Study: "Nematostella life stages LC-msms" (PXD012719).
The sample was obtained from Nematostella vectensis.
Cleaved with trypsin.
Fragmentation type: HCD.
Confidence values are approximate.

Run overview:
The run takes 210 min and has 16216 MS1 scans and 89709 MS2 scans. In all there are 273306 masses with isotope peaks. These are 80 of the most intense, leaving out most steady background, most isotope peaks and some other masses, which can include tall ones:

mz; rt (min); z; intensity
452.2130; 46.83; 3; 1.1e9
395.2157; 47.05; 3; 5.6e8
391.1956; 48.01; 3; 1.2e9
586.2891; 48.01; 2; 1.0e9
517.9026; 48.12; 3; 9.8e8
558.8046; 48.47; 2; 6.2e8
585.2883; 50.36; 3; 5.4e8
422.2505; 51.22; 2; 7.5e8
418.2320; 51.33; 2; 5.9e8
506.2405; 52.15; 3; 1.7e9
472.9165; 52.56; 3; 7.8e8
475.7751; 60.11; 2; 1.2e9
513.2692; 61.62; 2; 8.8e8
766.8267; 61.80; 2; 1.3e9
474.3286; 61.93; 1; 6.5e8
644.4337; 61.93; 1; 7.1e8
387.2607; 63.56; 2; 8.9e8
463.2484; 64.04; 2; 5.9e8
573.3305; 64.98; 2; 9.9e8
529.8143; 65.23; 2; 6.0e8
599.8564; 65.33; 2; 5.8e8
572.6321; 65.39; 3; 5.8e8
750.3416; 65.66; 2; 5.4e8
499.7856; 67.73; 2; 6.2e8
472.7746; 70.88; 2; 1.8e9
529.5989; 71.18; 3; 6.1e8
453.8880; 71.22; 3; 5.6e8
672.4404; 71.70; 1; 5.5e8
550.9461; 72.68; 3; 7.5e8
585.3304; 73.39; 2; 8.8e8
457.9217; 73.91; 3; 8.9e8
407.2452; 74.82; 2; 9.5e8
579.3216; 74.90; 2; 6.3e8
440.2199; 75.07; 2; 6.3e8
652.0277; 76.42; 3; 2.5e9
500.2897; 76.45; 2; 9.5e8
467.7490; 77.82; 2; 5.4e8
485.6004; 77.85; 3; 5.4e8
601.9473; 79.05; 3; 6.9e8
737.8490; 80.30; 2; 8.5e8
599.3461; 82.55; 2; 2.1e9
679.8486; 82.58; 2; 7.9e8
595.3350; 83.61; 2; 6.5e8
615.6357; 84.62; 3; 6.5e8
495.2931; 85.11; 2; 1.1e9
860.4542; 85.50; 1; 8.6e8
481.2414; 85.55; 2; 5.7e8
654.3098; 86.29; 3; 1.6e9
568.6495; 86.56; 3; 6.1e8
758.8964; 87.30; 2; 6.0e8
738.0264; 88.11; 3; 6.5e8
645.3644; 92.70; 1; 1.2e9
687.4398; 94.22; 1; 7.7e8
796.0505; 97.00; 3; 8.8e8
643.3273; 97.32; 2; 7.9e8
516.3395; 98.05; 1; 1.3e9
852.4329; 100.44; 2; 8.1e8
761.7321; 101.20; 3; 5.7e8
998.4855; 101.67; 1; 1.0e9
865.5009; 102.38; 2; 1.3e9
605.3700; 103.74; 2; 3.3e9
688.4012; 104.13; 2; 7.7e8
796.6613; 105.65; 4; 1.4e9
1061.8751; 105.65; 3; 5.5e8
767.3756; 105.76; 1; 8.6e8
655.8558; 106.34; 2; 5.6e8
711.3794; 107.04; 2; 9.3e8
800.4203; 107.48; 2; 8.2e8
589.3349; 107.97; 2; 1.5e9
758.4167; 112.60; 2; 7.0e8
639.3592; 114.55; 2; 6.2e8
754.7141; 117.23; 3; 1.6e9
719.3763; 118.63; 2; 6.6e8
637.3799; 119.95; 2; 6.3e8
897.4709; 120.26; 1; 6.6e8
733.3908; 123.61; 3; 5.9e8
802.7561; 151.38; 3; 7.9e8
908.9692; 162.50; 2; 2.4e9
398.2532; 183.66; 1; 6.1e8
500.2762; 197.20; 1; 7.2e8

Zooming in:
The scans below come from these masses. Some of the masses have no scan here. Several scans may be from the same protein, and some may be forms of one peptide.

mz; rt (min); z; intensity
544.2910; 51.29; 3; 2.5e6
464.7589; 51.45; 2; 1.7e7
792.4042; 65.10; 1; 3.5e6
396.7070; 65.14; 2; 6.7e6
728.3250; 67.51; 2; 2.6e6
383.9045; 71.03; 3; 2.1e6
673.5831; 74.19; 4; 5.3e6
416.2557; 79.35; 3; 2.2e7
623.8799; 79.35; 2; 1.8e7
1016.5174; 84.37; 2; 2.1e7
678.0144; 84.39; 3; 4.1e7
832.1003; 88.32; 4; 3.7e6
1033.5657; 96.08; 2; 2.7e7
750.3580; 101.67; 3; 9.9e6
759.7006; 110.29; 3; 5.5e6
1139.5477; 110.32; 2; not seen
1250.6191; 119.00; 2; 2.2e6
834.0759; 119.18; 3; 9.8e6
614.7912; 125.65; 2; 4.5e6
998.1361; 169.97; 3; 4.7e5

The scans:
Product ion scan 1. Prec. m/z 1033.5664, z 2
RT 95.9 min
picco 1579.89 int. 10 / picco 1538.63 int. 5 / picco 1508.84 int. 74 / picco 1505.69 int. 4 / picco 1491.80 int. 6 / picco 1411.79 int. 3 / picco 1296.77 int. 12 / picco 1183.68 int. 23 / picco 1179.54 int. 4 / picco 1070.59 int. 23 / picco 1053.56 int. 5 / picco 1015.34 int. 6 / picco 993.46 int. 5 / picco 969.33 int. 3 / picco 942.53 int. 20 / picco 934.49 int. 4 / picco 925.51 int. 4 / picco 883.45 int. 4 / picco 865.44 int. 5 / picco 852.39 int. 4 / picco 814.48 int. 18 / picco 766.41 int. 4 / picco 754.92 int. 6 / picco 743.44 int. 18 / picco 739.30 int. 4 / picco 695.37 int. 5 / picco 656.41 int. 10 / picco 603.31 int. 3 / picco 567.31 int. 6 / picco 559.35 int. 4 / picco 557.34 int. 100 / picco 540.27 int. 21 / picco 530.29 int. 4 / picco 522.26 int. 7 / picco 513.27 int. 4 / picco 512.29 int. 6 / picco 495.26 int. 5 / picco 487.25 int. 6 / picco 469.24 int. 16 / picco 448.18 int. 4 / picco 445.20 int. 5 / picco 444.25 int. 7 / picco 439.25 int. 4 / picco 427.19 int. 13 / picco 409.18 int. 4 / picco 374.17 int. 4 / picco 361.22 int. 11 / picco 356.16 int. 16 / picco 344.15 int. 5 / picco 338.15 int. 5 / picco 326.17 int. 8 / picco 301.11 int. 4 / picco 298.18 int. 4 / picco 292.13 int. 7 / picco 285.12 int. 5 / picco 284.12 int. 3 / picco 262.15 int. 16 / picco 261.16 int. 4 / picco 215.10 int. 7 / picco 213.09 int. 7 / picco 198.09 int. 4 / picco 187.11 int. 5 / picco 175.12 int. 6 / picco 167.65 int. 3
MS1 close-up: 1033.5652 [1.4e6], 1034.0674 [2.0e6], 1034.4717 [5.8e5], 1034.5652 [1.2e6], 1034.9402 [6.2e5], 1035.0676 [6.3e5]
Ions assigned: 175.12 (y1 +R), 262.15 (y2 +S), 361.22 (y3 +V), 557.34 (y5 +PV), 656.41 (y6 +V), 743.44 (y7 +S), 814.48 (y8 +A), 942.53 (y9 +Q), 1070.59 (y10 +Q), 1183.68 (y11 +L), 1296.77 (y12 +I), 1411.79 (y13 +D), 1508.84 (y14 +P), 754.92 (y14²⁺), 1579.89 (y15 +A), 487.25 (b6), 883.45 (b10), 925.51 (y9-NH3), 1053.56 (y10-NH3), 469.24 (b6-H2O), 540.27 (b7-H2O), 865.44 (b10-H2O), 187.11 (internal-SV), 213.09 (internal-PD), 284.12 (internal-APD), 326.17 (internal-PDI), 439.25 (internal-PDIL), 695.37 (internal-PDILQQ)
Match: LASGGTAPDILQQASVPVVSR 0.99

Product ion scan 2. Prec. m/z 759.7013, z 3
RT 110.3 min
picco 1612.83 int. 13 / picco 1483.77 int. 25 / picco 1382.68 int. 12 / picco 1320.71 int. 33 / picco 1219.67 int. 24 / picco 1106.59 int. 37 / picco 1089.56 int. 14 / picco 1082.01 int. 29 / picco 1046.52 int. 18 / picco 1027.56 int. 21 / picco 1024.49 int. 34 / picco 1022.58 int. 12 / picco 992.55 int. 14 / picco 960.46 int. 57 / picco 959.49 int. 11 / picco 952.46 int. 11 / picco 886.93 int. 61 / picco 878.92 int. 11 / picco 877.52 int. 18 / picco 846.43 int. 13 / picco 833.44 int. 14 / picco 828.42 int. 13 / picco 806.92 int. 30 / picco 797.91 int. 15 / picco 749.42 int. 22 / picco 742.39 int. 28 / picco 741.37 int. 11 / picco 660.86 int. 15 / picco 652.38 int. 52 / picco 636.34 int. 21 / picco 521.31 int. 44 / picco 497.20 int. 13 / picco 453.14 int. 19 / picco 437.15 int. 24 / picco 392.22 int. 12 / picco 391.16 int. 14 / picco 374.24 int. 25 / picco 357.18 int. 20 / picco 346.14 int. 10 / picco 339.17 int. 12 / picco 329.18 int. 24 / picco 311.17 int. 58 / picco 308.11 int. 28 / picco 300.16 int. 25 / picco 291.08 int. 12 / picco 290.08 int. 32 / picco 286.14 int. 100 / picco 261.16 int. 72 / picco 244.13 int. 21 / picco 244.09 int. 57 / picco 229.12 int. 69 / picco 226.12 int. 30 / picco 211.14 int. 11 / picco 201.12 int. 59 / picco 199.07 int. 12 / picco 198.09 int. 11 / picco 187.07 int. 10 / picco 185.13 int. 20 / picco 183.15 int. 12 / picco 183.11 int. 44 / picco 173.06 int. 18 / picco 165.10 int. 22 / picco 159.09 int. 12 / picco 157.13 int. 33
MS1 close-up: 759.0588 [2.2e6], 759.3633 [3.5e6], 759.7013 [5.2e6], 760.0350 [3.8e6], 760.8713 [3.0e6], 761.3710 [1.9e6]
Ions assigned: 261.16 (y2 +NK), 374.24 (y3 +L), 521.31 (y4 +F), 636.34 (y5 +D), 749.42 (y6 +L), 877.52 (y7 +K), 992.55 (y8 +D), 1106.59 (y9 +N), 1219.67 (y10 +L), 1320.71 (y11 +T), 660.86 (y11²⁺), 1483.77 (y12 +Y), 742.39 (y12²⁺), 1612.83 (y13 +E), 806.92 (y13²⁺), 886.93 (y14²⁺ +C(cam)), 960.46 (y15²⁺ +F), 1024.49 (y17²⁺ +GA), 1082.01 (y18²⁺ +D), 229.12 (b2 +LD), 286.14 (b3 +G), 357.18 (b4 +A), 244.13 (y2-NH3), 1089.56 (y9-NH3), 797.91 (y13-H2O²⁺), 339.17 (b4-H2O), 201.12 (a2), 329.18 (a4), 173.06 (internal-DG), 244.09 (internal-DGA), 290.08 (internal-C(cam)E), 308.11 (internal-FC(cam)), 391.16 (internal-DGAF), 437.15 (internal-FC(cam)E), 453.14 (internal-C(cam)EY)
Match: LDGAFC(cam)EYTLNDKLDFLNK picked at isotope +1 0.99

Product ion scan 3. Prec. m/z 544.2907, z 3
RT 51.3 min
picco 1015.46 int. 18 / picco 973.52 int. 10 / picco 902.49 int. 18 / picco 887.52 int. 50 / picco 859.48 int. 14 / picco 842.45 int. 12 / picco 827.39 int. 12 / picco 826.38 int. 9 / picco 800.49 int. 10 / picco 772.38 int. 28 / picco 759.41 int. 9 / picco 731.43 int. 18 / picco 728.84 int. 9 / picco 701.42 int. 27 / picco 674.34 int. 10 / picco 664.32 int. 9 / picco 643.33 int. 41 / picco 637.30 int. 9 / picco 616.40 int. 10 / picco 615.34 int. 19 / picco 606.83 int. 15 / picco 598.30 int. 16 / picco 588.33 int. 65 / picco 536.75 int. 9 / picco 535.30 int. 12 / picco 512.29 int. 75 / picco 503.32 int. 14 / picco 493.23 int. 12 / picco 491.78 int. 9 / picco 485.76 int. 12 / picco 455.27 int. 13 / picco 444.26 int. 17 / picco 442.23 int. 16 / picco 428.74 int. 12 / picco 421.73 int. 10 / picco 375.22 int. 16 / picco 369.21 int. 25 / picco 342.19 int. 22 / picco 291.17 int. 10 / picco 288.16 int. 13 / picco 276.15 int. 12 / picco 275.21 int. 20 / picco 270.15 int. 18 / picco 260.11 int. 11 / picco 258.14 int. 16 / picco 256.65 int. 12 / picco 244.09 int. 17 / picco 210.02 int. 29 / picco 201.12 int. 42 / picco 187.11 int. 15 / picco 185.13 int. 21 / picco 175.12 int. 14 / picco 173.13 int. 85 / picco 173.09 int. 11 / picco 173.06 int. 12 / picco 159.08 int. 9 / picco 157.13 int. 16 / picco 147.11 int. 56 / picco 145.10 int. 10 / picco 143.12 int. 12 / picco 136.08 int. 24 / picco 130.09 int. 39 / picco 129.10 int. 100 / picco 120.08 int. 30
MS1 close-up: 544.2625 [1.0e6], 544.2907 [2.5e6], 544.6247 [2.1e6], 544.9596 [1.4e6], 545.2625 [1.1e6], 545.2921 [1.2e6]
Ions assigned: 147.11 (y1 +K), 276.15 (y2 +E), 375.22 (y3 +V), 503.32 (y4 +K), 616.40 (y5 +I), 731.43 (y6 +D), 859.48 (y7 +Q), 342.19 (b3 +RAN), 455.27 (b4 +L), 512.29 (b5 +G), 256.65 (b5²⁺), 643.33 (b6 +M), 772.38 (b7 +E), 1015.46 (b9 +QD), 129.10 (y1-H2O), 130.09 (y1-NH3), 258.14 (y2-H2O), 421.73 (y7-NH3²⁺), 485.76 (y8-H2O²⁺), 615.34 (a6)
Match: RANLGMEQDIKVEK 0.99

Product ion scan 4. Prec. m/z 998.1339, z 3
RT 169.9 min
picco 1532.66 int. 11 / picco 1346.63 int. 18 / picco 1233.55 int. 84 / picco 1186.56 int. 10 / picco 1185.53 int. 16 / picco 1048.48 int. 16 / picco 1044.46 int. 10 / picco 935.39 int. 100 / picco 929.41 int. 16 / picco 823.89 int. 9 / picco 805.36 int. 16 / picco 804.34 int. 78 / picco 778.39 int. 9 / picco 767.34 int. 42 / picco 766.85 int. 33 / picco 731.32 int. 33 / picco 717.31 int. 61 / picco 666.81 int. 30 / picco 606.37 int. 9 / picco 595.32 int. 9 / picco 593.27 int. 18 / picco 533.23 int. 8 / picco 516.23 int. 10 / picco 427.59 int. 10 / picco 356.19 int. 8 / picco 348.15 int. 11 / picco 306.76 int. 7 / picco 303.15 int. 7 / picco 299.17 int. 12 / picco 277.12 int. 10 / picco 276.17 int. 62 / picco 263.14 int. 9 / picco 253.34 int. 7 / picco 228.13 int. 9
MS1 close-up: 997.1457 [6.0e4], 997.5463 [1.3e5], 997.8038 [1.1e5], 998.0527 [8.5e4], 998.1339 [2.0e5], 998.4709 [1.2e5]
Ions assigned: no ion series assigned
Match: unassigned

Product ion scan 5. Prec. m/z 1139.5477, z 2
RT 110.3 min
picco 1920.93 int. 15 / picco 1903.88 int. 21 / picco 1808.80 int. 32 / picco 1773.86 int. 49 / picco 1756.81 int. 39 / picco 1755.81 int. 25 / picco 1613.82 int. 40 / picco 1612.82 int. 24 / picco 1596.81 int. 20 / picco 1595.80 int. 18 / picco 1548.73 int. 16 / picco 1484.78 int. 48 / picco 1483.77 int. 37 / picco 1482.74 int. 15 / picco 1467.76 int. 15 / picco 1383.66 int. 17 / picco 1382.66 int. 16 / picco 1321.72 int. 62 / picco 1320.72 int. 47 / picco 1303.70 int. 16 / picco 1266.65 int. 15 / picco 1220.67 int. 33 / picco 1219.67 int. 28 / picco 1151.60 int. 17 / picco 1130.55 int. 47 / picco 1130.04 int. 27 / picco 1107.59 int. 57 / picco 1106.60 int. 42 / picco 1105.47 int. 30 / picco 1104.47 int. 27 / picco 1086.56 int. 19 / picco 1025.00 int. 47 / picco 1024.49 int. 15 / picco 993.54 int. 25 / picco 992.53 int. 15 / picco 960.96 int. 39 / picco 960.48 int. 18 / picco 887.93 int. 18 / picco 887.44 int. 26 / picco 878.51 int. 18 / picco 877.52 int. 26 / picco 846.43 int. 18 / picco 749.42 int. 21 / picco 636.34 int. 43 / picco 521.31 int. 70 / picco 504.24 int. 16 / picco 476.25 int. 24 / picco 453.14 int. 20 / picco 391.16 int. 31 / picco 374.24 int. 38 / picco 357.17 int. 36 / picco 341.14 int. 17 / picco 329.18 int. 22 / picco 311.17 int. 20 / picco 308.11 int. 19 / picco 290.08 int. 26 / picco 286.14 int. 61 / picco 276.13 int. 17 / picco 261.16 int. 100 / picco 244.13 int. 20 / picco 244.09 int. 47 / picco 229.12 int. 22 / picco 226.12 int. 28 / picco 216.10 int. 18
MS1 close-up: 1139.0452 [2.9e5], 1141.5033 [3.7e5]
Ions assigned: 261.16 (y2 +NK), 374.24 (y3 +L), 521.31 (y4 +F), 636.34 (y5 +D), 749.42 (y6 +L), 877.52 (y7 +K), 992.53 (y8 +D), 1106.60 (y9 +N), 1219.67 (y10 +L), 1320.72 (y11 +T), 1483.77 (y12 +Y), 1612.82 (y13 +E), 960.48 (y15²⁺ +FC(cam)), 1024.49 (y17²⁺ +GA), 229.12 (b2 +LD), 286.14 (b3 +G), 357.17 (b4 +A), 504.24 (b5 +F), 1755.81 (b15), 244.13 (y2-NH3), 1303.70 (y11-NH3), 1595.80 (y13-NH3), 329.18 (a4), 476.25 (a5), 1130.04 (precursor-NH3²⁺), 244.09 (internal-DGA), 276.13 (internal-GAF), 290.08 (internal-C(cam)E), 308.11 (internal-FC(cam)), 391.16 (internal-DGAF), 453.14 (internal-C(cam)EY), 993.54 (y8+i), 1220.67 (y10+i), 1321.72 (y11+i), 1484.78 (y12+i), 1596.81 (y13-NH3+i), 1613.82 (y13+i), 1756.81 (b15+i)
Match: LDGAFC(cam)EYTLNDKLDFLNK picked at isotope +2 0.98

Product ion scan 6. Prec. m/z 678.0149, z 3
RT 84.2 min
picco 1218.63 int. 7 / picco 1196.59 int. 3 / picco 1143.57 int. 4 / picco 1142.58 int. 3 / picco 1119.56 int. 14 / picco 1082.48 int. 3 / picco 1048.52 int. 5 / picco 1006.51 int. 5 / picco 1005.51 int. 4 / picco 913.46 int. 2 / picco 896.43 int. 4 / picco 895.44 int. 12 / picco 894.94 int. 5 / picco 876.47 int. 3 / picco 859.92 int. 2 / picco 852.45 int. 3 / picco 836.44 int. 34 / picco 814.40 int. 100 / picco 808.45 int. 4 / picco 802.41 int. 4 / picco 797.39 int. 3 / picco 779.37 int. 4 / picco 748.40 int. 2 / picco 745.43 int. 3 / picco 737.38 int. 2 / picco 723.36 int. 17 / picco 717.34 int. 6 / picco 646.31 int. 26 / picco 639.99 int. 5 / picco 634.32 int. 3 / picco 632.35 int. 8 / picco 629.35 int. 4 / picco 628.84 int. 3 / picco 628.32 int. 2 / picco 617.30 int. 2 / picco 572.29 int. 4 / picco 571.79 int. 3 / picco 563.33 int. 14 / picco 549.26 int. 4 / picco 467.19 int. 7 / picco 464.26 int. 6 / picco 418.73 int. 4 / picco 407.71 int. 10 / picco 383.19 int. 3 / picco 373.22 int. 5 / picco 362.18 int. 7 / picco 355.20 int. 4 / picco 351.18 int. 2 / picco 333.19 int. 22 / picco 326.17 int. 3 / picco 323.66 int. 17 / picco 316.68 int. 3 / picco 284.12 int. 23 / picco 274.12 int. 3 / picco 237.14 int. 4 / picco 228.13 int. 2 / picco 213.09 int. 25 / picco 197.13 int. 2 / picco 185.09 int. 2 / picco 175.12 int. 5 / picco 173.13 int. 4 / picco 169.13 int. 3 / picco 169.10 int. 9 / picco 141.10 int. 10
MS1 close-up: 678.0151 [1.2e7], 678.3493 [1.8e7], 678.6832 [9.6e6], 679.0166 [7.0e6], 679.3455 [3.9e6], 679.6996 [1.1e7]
Ions assigned: 175.12 (y1 +R), 333.19 (y3 +GT), 549.26 (y5 +TD), 646.31 (y6 +P), 323.66 (y6²⁺), 814.40 (y8 +PA), 407.71 (y8²⁺), 1196.59 (y12), 237.14 (b2 +HV), 351.18 (b3 +N), 464.26 (b4 +L), 563.33 (b5 +V), 723.36 (b6 +C(cam)), 362.18 (b6²⁺), 836.44 (b7 +L), 418.73 (b7²⁺), 1048.52 (b9 +PD), 1119.56 (b10 +A), 1218.63 (b11 +V), 808.45 (a7), 141.10 (internal-PA-CO), 169.10 (internal-PA), 169.13 (internal-VP-CO), 185.09 (internal-PD-CO), 197.13 (internal-VP), 213.09 (internal-PD), 228.13 (internal-NL), 274.12 (internal-C(cam)L), 284.12 (internal-PDA), 326.17 (internal-LPD), 383.19 (internal-PDAV)
Match: HVNLVC(cam)LPDAVPAPTDGTR 0.99

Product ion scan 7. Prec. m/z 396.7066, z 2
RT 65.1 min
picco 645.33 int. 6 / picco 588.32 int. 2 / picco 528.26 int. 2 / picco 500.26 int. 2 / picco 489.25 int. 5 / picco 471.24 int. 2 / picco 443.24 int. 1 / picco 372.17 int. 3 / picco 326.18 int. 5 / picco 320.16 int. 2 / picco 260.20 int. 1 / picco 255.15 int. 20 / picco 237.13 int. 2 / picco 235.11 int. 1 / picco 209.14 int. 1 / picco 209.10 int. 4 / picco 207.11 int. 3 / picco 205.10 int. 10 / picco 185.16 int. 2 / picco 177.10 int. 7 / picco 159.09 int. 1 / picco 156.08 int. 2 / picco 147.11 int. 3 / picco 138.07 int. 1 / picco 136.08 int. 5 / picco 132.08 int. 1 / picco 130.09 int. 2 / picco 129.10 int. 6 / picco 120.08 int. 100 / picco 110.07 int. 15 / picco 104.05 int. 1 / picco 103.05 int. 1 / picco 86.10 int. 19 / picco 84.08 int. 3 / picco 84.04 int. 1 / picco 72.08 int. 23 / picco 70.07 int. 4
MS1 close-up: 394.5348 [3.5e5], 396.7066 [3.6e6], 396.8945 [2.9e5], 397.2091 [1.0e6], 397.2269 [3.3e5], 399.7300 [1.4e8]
Ions assigned: 255.15 (y2 +HV), 326.18 (y3 +A), 489.25 (y4 +Y), 588.32 (y5 +V), 645.33 (y6 +G), 205.10 (b2 +FG), 237.13 (y2-H2O), 471.24 (y4-H2O), 177.10 (a2), 207.11 (internal-YA-CO), 209.10 (internal-AH), 235.11 (internal-YA), 320.16 (internal-GVY), 372.17 (internal-YAH), 72.08 (V immonium), 110.07 (H immonium), 120.08 (F immonium), 136.08 (Y immonium)
Match: FGVYAHV 0.99

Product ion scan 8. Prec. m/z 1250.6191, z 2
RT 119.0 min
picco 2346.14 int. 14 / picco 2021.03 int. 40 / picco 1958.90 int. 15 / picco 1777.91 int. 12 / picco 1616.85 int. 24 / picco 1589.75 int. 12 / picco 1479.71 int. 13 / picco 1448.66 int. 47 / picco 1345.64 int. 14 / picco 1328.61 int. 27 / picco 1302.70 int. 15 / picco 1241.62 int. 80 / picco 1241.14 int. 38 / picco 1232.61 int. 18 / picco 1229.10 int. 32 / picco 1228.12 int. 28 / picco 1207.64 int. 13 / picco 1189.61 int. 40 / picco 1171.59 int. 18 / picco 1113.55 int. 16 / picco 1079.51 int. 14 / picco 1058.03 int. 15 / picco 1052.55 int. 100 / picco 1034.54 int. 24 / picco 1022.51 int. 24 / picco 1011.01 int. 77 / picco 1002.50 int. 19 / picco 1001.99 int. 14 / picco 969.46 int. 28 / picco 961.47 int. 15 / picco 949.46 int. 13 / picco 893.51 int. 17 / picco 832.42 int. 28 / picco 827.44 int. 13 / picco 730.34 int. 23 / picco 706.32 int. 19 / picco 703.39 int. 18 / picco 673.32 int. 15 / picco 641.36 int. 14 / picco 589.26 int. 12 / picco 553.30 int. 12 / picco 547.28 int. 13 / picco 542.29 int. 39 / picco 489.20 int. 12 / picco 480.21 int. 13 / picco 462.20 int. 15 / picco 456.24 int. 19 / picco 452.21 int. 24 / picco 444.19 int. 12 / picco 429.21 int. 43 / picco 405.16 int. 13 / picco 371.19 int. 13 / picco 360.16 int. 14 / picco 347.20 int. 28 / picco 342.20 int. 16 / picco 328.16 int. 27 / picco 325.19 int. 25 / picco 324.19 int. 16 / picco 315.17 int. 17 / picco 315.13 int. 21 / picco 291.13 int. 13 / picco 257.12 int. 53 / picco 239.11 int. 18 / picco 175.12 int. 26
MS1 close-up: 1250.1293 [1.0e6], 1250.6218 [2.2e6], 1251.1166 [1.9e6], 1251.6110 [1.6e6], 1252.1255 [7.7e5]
Ions assigned: 257.12 (y2 +TH), 328.16 (y3 +A), 429.21 (y4 +T), 542.29 (y5 +L), 641.36 (y6 +V), 827.44 (y7 +W), 1052.55 (y9 +PQ), 1189.61 (y10 +H), 1302.70 (y11 +I), 1616.85 (y15), 1011.01 (y18²⁺ +PFC(cam)), 480.21 (b5), 1448.66 (b14), 239.11 (y2-H2O), 1034.54 (y9-H2O), 1171.59 (y10-H2O), 1002.50 (y18-NH3²⁺), 315.13 (b4-H2O), 462.20 (b5-H2O), 706.32 (b7-H2O), 1113.55 (b21-H2O²⁺), 452.21 (a5), 315.17 (internal-GGSL), 405.16 (internal-PFC(cam))
Match: STSGFPFC(cam)GGSLIHPQWVLTATH 0.90

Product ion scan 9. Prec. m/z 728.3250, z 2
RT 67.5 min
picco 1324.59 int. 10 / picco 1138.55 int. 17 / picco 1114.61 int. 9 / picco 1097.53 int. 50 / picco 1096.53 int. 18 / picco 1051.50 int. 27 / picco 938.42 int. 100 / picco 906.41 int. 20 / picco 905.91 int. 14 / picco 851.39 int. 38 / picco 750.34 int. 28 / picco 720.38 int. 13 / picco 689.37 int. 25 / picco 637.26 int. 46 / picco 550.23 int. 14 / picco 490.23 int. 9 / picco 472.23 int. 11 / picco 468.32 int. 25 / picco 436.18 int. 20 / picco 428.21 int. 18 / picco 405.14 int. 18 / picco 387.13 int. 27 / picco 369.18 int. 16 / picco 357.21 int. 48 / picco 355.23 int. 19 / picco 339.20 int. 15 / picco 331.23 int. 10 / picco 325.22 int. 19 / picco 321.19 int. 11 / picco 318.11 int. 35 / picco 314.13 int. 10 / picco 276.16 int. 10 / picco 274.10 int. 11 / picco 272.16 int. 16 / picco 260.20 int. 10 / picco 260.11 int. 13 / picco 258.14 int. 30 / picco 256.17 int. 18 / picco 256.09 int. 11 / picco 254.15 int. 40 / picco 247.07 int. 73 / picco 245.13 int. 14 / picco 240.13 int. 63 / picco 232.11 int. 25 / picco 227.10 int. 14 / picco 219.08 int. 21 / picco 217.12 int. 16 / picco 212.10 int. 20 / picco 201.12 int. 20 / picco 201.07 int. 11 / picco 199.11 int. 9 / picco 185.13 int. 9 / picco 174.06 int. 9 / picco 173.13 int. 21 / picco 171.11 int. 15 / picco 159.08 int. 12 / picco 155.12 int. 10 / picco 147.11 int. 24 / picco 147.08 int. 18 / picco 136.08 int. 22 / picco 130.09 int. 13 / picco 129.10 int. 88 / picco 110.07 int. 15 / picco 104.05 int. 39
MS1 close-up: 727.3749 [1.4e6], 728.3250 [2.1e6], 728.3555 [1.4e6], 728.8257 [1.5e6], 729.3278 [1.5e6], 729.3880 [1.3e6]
Ions assigned: 147.11 (y1 +K), 276.16 (y2 +E), 436.18 (y3 +C(cam)), 550.23 (y4 +N), 637.26 (y5 +S), 750.34 (y6 +L), 851.39 (y7 +T), 938.42 (y8 +S), 1051.50 (y9 +L), 1138.55 (y10 +S), 1324.59 (y12 +DA), 247.07 (b2 +MD), 318.11 (b3 +A), 405.14 (b4 +S), 129.10 (y1-H2O), 130.09 (y1-NH3), 258.14 (y2-H2O), 387.13 (b4-H2O), 219.08 (a2), 159.08 (internal-AS), 173.13 (internal-SL-CO), 201.12 (internal-SL), 254.15 (internal-ASL-H2O), 256.09 (internal-DAS-H2O), 272.16 (internal-ASL), 274.10 (internal-DAS), 104.05 (M immonium)
Match: MDASLSTLSNC(cam)EK 0.99

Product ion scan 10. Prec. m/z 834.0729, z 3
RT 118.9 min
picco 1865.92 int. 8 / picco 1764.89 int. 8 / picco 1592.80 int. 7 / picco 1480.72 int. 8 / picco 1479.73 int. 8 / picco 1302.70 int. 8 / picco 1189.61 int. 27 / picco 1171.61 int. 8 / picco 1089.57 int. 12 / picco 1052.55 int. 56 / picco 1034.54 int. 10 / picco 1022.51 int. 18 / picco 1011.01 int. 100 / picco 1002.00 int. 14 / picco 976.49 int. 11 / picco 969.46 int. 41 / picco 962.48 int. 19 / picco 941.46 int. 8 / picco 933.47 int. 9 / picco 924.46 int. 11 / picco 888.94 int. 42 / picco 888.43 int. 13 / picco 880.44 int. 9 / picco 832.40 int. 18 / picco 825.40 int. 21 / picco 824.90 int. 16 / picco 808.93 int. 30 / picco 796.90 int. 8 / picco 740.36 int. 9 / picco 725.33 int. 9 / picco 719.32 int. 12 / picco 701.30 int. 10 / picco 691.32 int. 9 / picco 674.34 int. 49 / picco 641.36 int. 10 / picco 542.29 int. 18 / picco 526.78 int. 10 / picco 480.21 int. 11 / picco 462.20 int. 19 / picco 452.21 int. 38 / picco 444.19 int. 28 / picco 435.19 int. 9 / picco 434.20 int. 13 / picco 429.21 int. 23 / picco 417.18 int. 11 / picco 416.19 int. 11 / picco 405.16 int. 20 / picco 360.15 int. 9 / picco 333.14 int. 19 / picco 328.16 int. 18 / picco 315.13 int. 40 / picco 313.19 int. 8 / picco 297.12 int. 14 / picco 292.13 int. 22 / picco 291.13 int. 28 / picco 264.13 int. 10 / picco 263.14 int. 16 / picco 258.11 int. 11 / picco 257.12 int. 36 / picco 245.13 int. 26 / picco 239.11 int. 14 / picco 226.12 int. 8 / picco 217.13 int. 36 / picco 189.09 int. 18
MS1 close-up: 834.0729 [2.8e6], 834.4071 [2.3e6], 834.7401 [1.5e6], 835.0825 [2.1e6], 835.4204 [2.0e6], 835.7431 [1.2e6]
Same neutral mass as scan 8, at another charge and at about the same time. The peaks in common include that scan's y3, y4, y5, y6, y9, y10, y11 and y18²⁺.
Ions assigned: 257.12 (y2 +TH), 328.16 (y3 +A), 429.21 (y4 +T), 542.29 (y5 +L), 641.36 (y6 +V), 1052.55 (y9 +PQW), 526.78 (y9²⁺), 1189.61 (y10 +H), 1302.70 (y11 +I), 808.93 (y15²⁺), 888.94 (y16²⁺ +C(cam)), 962.48 (y17²⁺ +F), 1011.01 (y18²⁺ +P), 189.09 (b2 +ST), 333.14 (b4 +SG), 480.21 (b5 +F), 239.11 (y2-H2O), 1034.54 (y9-H2O), 1171.61 (y10-H2O), 1002.00 (y18-H2O²⁺), 258.11 (b3-H2O), 315.13 (b4-H2O), 462.20 (b5-H2O), 452.21 (a5), 217.13 (internal-FP-CO), 226.12 (internal-PQ), 245.13 (internal-FP), 292.13 (internal-SGF), 405.16 (internal-PFC(cam))
Match: STSGFPFC(cam)GGSLIHPQWVLTATH 0.99

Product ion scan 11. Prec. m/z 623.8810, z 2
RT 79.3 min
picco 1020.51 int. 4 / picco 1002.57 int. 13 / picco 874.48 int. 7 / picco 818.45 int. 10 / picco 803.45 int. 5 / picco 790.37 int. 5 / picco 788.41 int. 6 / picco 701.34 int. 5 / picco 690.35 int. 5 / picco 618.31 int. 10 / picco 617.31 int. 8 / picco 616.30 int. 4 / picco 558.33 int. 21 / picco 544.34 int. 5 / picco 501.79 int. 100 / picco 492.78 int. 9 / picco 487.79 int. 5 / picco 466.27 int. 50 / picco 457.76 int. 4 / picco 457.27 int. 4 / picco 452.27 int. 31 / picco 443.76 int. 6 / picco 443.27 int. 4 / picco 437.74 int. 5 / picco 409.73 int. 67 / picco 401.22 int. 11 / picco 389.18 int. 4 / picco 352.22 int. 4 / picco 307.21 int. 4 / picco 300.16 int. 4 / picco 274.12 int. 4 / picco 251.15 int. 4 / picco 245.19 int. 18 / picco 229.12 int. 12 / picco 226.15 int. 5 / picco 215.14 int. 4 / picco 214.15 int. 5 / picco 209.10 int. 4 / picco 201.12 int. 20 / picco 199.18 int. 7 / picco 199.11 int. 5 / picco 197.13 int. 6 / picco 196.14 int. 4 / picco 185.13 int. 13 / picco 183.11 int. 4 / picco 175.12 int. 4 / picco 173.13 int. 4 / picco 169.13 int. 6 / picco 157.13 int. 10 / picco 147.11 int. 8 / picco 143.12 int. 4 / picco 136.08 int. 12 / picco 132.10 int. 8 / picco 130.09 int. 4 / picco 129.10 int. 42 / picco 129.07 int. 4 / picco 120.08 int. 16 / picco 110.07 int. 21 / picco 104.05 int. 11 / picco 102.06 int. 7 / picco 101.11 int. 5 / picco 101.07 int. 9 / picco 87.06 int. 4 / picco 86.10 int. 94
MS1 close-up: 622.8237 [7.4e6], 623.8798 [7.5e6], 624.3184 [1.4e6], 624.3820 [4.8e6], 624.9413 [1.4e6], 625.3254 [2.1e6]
Ions assigned: 132.10 (y1 +I), 245.19 (y2 +L), 544.34 (y5 +DIA), 226.15 (b2 +KP), 352.22 (b7²⁺), 818.45 (b8 +D), 409.73 (b8²⁺), 466.27 (b9²⁺ +I), 1002.57 (b10 +A), 501.79 (b10²⁺), 558.33 (b11²⁺ +L), 307.21 (b3-H2O), 401.22 (b8-NH3²⁺), 457.27 (b9-H2O²⁺), 457.76 (b9-NH3²⁺), 492.78 (b10-H2O²⁺), 101.11 (a1), 157.13 (internal-LA-CO), 169.13 (internal-PV-CO), 185.13 (internal-LA), 197.13 (internal-PV), 201.12 (internal-DI-CO), 209.10 (internal-AH), 229.12 (internal-DI), 300.16 (internal-DIA), 86.10 (L/I immonium), 110.07 (H immonium)
Match: KPVGLAHDIALI 0.98

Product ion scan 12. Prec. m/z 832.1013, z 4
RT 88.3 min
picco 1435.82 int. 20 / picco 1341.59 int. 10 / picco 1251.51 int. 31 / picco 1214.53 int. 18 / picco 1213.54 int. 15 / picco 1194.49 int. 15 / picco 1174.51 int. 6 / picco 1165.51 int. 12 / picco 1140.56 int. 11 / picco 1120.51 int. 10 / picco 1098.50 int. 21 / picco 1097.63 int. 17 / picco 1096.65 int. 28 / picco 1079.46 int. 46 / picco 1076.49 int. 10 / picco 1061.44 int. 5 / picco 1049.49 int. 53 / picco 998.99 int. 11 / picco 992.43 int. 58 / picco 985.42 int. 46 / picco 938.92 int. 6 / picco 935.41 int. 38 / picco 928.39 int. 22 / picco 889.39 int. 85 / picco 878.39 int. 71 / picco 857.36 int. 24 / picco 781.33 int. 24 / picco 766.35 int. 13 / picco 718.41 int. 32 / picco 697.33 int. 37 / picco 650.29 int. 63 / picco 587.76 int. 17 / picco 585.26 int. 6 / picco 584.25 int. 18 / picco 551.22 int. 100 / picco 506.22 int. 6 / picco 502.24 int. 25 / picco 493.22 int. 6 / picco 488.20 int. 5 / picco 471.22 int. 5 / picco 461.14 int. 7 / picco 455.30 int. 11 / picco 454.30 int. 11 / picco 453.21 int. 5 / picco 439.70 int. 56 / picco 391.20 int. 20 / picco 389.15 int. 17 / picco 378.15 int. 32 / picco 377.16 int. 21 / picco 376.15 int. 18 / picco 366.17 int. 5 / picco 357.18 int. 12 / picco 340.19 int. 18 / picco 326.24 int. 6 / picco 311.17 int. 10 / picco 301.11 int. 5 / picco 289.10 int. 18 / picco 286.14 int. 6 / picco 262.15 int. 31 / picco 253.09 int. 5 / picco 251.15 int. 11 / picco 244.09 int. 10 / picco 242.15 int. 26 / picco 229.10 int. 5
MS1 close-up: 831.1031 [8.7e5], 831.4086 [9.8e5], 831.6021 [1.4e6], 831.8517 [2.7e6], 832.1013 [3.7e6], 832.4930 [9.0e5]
Ions assigned: 262.15 (y2 +SR), 391.20 (y3 +E), 551.22 (y4 +C(cam)), 650.29 (y5 +V), 781.33 (y6 +M), 878.39 (y7 +P), 439.70 (y7²⁺), 935.41 (y8 +G), 992.43 (y9 +G), 1079.46 (y10 +S), 1194.49 (y11 +D), 1251.51 (y12 +G), 251.15 (b2 +IH), 366.17 (b3 +D), 453.21 (b4 +S), 584.25 (b5 +M), 697.33 (b6 +L), 857.36 (b7 +C(cam)), 928.39 (b8 +A), 985.42 (b9 +G), 493.22 (b9²⁺), 1098.50 (b10 +L), 1213.54 (b11 +D), 1341.59 (b12 +Q), 488.20 (y9-NH3²⁺), 1061.44 (y10-H2O), 229.10 (internal-PM), 242.15 (internal-AGL), 244.09 (internal-DQ), 253.09 (internal-HD), 286.14 (internal-GLD), 289.10 (internal-C(cam)Q), 301.11 (internal-DQG), 357.18 (internal-LDQ), 389.15 (internal-VC(cam)E), 461.14 (internal-C(cam)QGD), 1214.53 (b11+i)
Match: IHDSMLC(cam)AGLDQGGIDTC(cam)QGDSGGPMVC(cam)ESR picked at isotope +2 0.90; else IHDSMLC(cam)AGLDQGGIDTC(cam)Q(deam)GDSGGPMVC(cam)ESR picked at isotope +1 0.05
Either deamidation, or the instrument picked a heavier isotope.

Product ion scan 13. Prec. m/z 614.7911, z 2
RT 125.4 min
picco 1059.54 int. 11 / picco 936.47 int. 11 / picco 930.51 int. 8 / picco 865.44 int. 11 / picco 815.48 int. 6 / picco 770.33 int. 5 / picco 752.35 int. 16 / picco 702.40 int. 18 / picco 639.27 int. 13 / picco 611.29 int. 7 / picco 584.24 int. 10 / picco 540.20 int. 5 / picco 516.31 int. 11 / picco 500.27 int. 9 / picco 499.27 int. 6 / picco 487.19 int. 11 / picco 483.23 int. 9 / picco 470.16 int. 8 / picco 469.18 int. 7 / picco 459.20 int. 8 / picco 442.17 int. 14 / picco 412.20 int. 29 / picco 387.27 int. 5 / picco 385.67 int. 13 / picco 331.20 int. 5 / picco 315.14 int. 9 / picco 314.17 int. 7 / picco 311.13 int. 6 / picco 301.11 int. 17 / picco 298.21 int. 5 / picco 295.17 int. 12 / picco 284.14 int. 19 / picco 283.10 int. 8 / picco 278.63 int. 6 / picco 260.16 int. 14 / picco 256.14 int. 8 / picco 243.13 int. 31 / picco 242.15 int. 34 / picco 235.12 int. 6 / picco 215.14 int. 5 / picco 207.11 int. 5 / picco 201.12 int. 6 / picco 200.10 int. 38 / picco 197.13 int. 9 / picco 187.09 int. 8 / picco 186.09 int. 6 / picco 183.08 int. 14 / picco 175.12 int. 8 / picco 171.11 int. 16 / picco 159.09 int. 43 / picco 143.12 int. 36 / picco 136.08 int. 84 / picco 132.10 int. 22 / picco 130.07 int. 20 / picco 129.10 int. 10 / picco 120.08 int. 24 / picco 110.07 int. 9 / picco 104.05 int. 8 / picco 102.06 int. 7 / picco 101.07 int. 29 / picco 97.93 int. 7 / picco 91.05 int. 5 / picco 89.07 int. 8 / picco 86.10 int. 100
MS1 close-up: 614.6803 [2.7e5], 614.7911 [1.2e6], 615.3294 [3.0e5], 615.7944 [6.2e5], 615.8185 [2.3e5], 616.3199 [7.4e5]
Ions assigned: 132.10 (y1 +L), 260.16 (y2 +Q), 331.20 (y3 +A), 186.09 (b2 +QG), 301.11 (b3 +D), 487.19 (b4 +W), 584.24 (b5 +P), 770.33 (b6 +W), 242.15 (y2-H2O), 243.13 (y2-NH3), 314.17 (y3-NH3), 283.10 (b3-H2O), 469.18 (b4-H2O), 470.16 (b4-NH3), 101.07 (a1), 459.20 (a4), 412.20 (internal-PWQ), 483.23 (internal-PWQA), 86.10 (L/I immonium), 159.09 (W immonium)
Match: QGDWPWQAQL 0.99

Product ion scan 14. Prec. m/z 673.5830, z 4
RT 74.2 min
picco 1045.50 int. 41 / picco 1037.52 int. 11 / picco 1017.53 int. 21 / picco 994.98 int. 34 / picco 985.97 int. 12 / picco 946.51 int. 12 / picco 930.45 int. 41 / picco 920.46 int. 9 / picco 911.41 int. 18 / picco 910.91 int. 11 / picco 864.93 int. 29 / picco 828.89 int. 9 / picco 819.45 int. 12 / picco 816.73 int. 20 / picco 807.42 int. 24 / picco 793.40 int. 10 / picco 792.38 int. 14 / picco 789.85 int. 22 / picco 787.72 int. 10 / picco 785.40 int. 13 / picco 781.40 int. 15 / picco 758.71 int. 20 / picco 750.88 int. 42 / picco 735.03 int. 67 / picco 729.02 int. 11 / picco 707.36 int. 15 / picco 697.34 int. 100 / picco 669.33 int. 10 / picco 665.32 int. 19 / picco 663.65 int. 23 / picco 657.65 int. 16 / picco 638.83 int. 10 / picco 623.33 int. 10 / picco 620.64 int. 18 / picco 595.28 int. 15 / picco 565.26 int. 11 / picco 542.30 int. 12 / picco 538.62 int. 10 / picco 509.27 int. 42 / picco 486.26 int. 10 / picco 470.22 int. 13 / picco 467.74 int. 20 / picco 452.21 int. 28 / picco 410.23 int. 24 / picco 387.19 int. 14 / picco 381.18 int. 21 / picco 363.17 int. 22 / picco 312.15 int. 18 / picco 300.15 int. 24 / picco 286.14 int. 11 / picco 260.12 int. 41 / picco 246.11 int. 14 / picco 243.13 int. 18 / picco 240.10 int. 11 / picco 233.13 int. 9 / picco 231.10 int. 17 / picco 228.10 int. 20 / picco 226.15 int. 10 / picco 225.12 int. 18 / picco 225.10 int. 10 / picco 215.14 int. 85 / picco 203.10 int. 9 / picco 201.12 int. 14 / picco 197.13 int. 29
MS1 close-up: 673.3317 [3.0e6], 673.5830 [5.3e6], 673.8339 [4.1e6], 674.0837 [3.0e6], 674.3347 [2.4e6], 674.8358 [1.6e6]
Ions assigned: 565.26 (y5), 792.38 (y7 +NL), 1017.53 (y9 +PK), 509.27 (y9²⁺), 789.85 (y14²⁺), 910.91 (y16²⁺ +EI), 240.10 (b2-NH3), 828.89 (b14-H2O²⁺), 669.33 (precursor-NH3⁴⁺), 911.41 (y16²⁺+i)
Match: QQLKPYLEISDDEDPKNLSTSDR 0.90; else ELSSALTEMDISHKVDDSSGSIGRR picked at isotope +1 0.05
More than one peptide fits the precursor and some of the fragments.

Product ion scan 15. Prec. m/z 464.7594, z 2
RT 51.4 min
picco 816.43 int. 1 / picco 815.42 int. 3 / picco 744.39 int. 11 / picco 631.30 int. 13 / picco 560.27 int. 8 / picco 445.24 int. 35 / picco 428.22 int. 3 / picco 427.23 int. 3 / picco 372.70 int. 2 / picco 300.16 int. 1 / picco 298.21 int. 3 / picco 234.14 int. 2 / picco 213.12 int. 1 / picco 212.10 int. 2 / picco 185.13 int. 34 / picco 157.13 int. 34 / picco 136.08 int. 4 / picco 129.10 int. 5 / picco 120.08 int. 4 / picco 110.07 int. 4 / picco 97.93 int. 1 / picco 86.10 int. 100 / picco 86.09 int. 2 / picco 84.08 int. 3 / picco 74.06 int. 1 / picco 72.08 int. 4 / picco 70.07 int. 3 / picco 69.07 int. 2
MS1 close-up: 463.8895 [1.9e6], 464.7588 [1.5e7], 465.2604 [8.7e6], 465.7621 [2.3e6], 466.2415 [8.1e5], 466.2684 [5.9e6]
Ions assigned: no ion series assigned
Match: unknown

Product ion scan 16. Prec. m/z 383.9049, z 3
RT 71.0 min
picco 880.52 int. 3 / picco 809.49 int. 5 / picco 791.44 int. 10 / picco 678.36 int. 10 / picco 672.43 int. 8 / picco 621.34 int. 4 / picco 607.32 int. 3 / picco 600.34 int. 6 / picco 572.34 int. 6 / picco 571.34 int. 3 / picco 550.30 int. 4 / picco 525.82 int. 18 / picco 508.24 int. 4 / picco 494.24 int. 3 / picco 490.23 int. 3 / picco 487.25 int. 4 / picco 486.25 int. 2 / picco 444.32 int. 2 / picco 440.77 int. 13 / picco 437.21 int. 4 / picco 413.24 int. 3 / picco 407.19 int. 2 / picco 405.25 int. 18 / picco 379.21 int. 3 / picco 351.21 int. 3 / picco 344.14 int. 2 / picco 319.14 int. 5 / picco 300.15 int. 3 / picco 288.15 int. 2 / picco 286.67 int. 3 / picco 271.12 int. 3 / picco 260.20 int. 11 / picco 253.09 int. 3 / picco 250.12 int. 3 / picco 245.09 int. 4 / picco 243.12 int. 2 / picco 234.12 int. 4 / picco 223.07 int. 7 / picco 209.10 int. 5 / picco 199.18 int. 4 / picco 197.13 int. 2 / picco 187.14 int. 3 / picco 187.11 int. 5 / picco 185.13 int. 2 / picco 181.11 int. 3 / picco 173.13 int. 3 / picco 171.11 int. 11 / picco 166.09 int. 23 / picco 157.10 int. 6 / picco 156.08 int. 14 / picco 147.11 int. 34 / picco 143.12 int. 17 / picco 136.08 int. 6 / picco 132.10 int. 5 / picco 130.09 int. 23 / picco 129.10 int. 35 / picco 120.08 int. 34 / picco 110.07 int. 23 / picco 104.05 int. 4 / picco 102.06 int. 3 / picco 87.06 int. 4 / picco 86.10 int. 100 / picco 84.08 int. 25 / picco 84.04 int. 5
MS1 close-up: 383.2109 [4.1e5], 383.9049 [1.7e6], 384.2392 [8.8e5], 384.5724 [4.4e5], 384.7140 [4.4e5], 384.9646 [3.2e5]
Ions assigned: 147.11 (y1 +K), 260.20 (y2 +I), 187.14 (y3²⁺ +L), 444.32 (y4 +A), 672.43 (y6 +DI), 809.49 (y7 +H), 405.25 (y7²⁺), 880.52 (y8 +A), 440.77 (y8²⁺), 525.82 (y10²⁺ +GL), 157.10 (b2 +VG), 130.09 (y1-NH3), 288.15 (b6-H2O²⁺), 129.10 (a2), 143.12 (internal-GL-CO), 171.11 (internal-GL), 181.11 (internal-AH-CO), 185.13 (internal-LA), 209.10 (internal-AH), 253.09 (internal-HD), 300.15 (internal-DIA), 379.21 (internal-GLAH), 413.24 (internal-DIAL), 437.21 (internal-LAHD), 84.08 (K-NH3 immonium), 86.10 (L/I immonium), 110.07 (H immonium)
Match: VGLAHDIALIK 0.99

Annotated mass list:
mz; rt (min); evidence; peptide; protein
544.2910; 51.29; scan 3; RANLGMEQDIKVEK; Uncharacterized protein (A7SGX2)
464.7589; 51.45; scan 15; no label; -
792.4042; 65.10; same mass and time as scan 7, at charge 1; FGVYAHV; Uncharacterized protein (A7SGX2)
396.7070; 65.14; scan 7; FGVYAHV; Uncharacterized protein (A7SGX2)
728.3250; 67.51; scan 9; MDASLSTLSNC(cam)EK; Dynein axonemal light chain 1 (A7RP35)
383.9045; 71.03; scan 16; VGLAHDIALIK; Uncharacterized protein (A7SGX2)
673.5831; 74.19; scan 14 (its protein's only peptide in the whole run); QQLKPYLEISDDEDPKNLSTSDR; Nucleoside phosphorylase domain-containing protein (A7RY71) (rests on one peptide)
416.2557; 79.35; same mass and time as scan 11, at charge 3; KPVGLAHDIALI; Uncharacterized protein (A7SGX2)
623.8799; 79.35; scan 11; KPVGLAHDIALI; Uncharacterized protein (A7SGX2)
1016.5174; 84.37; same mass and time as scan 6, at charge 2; HVNLVC(cam)LPDAVPAPTDGTR; Uncharacterized protein (A7SGX2)
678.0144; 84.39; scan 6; HVNLVC(cam)LPDAVPAPTDGTR; Uncharacterized protein (A7SGX2)
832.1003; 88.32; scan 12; IHDSMLC(cam)AGLDQGGIDTC(cam)QGDSGGPMVC(cam)ESR picked at isotope +2; Uncharacterized protein (A7SGX2)
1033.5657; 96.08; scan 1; LASGGTAPDILQQASVPVVSR; Uncharacterized protein (A7SGX2)
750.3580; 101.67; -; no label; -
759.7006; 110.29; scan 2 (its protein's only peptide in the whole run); LDGAFC(cam)EYTLNDKLDFLNK picked at isotope +1; Nucleoside phosphorylase domain-containing protein (A7RY71) (rests on one peptide)
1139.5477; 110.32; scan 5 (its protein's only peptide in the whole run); LDGAFC(cam)EYTLNDKLDFLNK picked at isotope +2; Nucleoside phosphorylase domain-containing protein (A7RY71) (rests on one peptide)
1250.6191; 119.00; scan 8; STSGFPFC(cam)GGSLIHPQWVLTATH; Uncharacterized protein (A7SGX2)
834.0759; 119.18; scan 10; STSGFPFC(cam)GGSLIHPQWVLTATH; Uncharacterized protein (A7SGX2)
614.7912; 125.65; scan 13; QGDWPWQAQL; Uncharacterized protein (A7SGX2)
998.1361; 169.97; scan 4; no label; -

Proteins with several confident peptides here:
- Scans 1, 3, 6, 7, 8, 10, 11, 12, 13 and 16: 9 peptides of Uncharacterized protein (NEMVEDRAFT_v1g170524, A7SGX2). These scans cover residues 73-82, 84-106, 126-139, 148-160, 170-188, 197-217, 228-258 and 279-285 of its 299 residues.
- Scans 2, 5 and 14: 2 peptides of Nucleoside phosphorylase domain-containing protein (NEMVEDRAFT_v1g241497, A7RY71). These scans cover residues 58-80 and 203-221 of its 308 residues.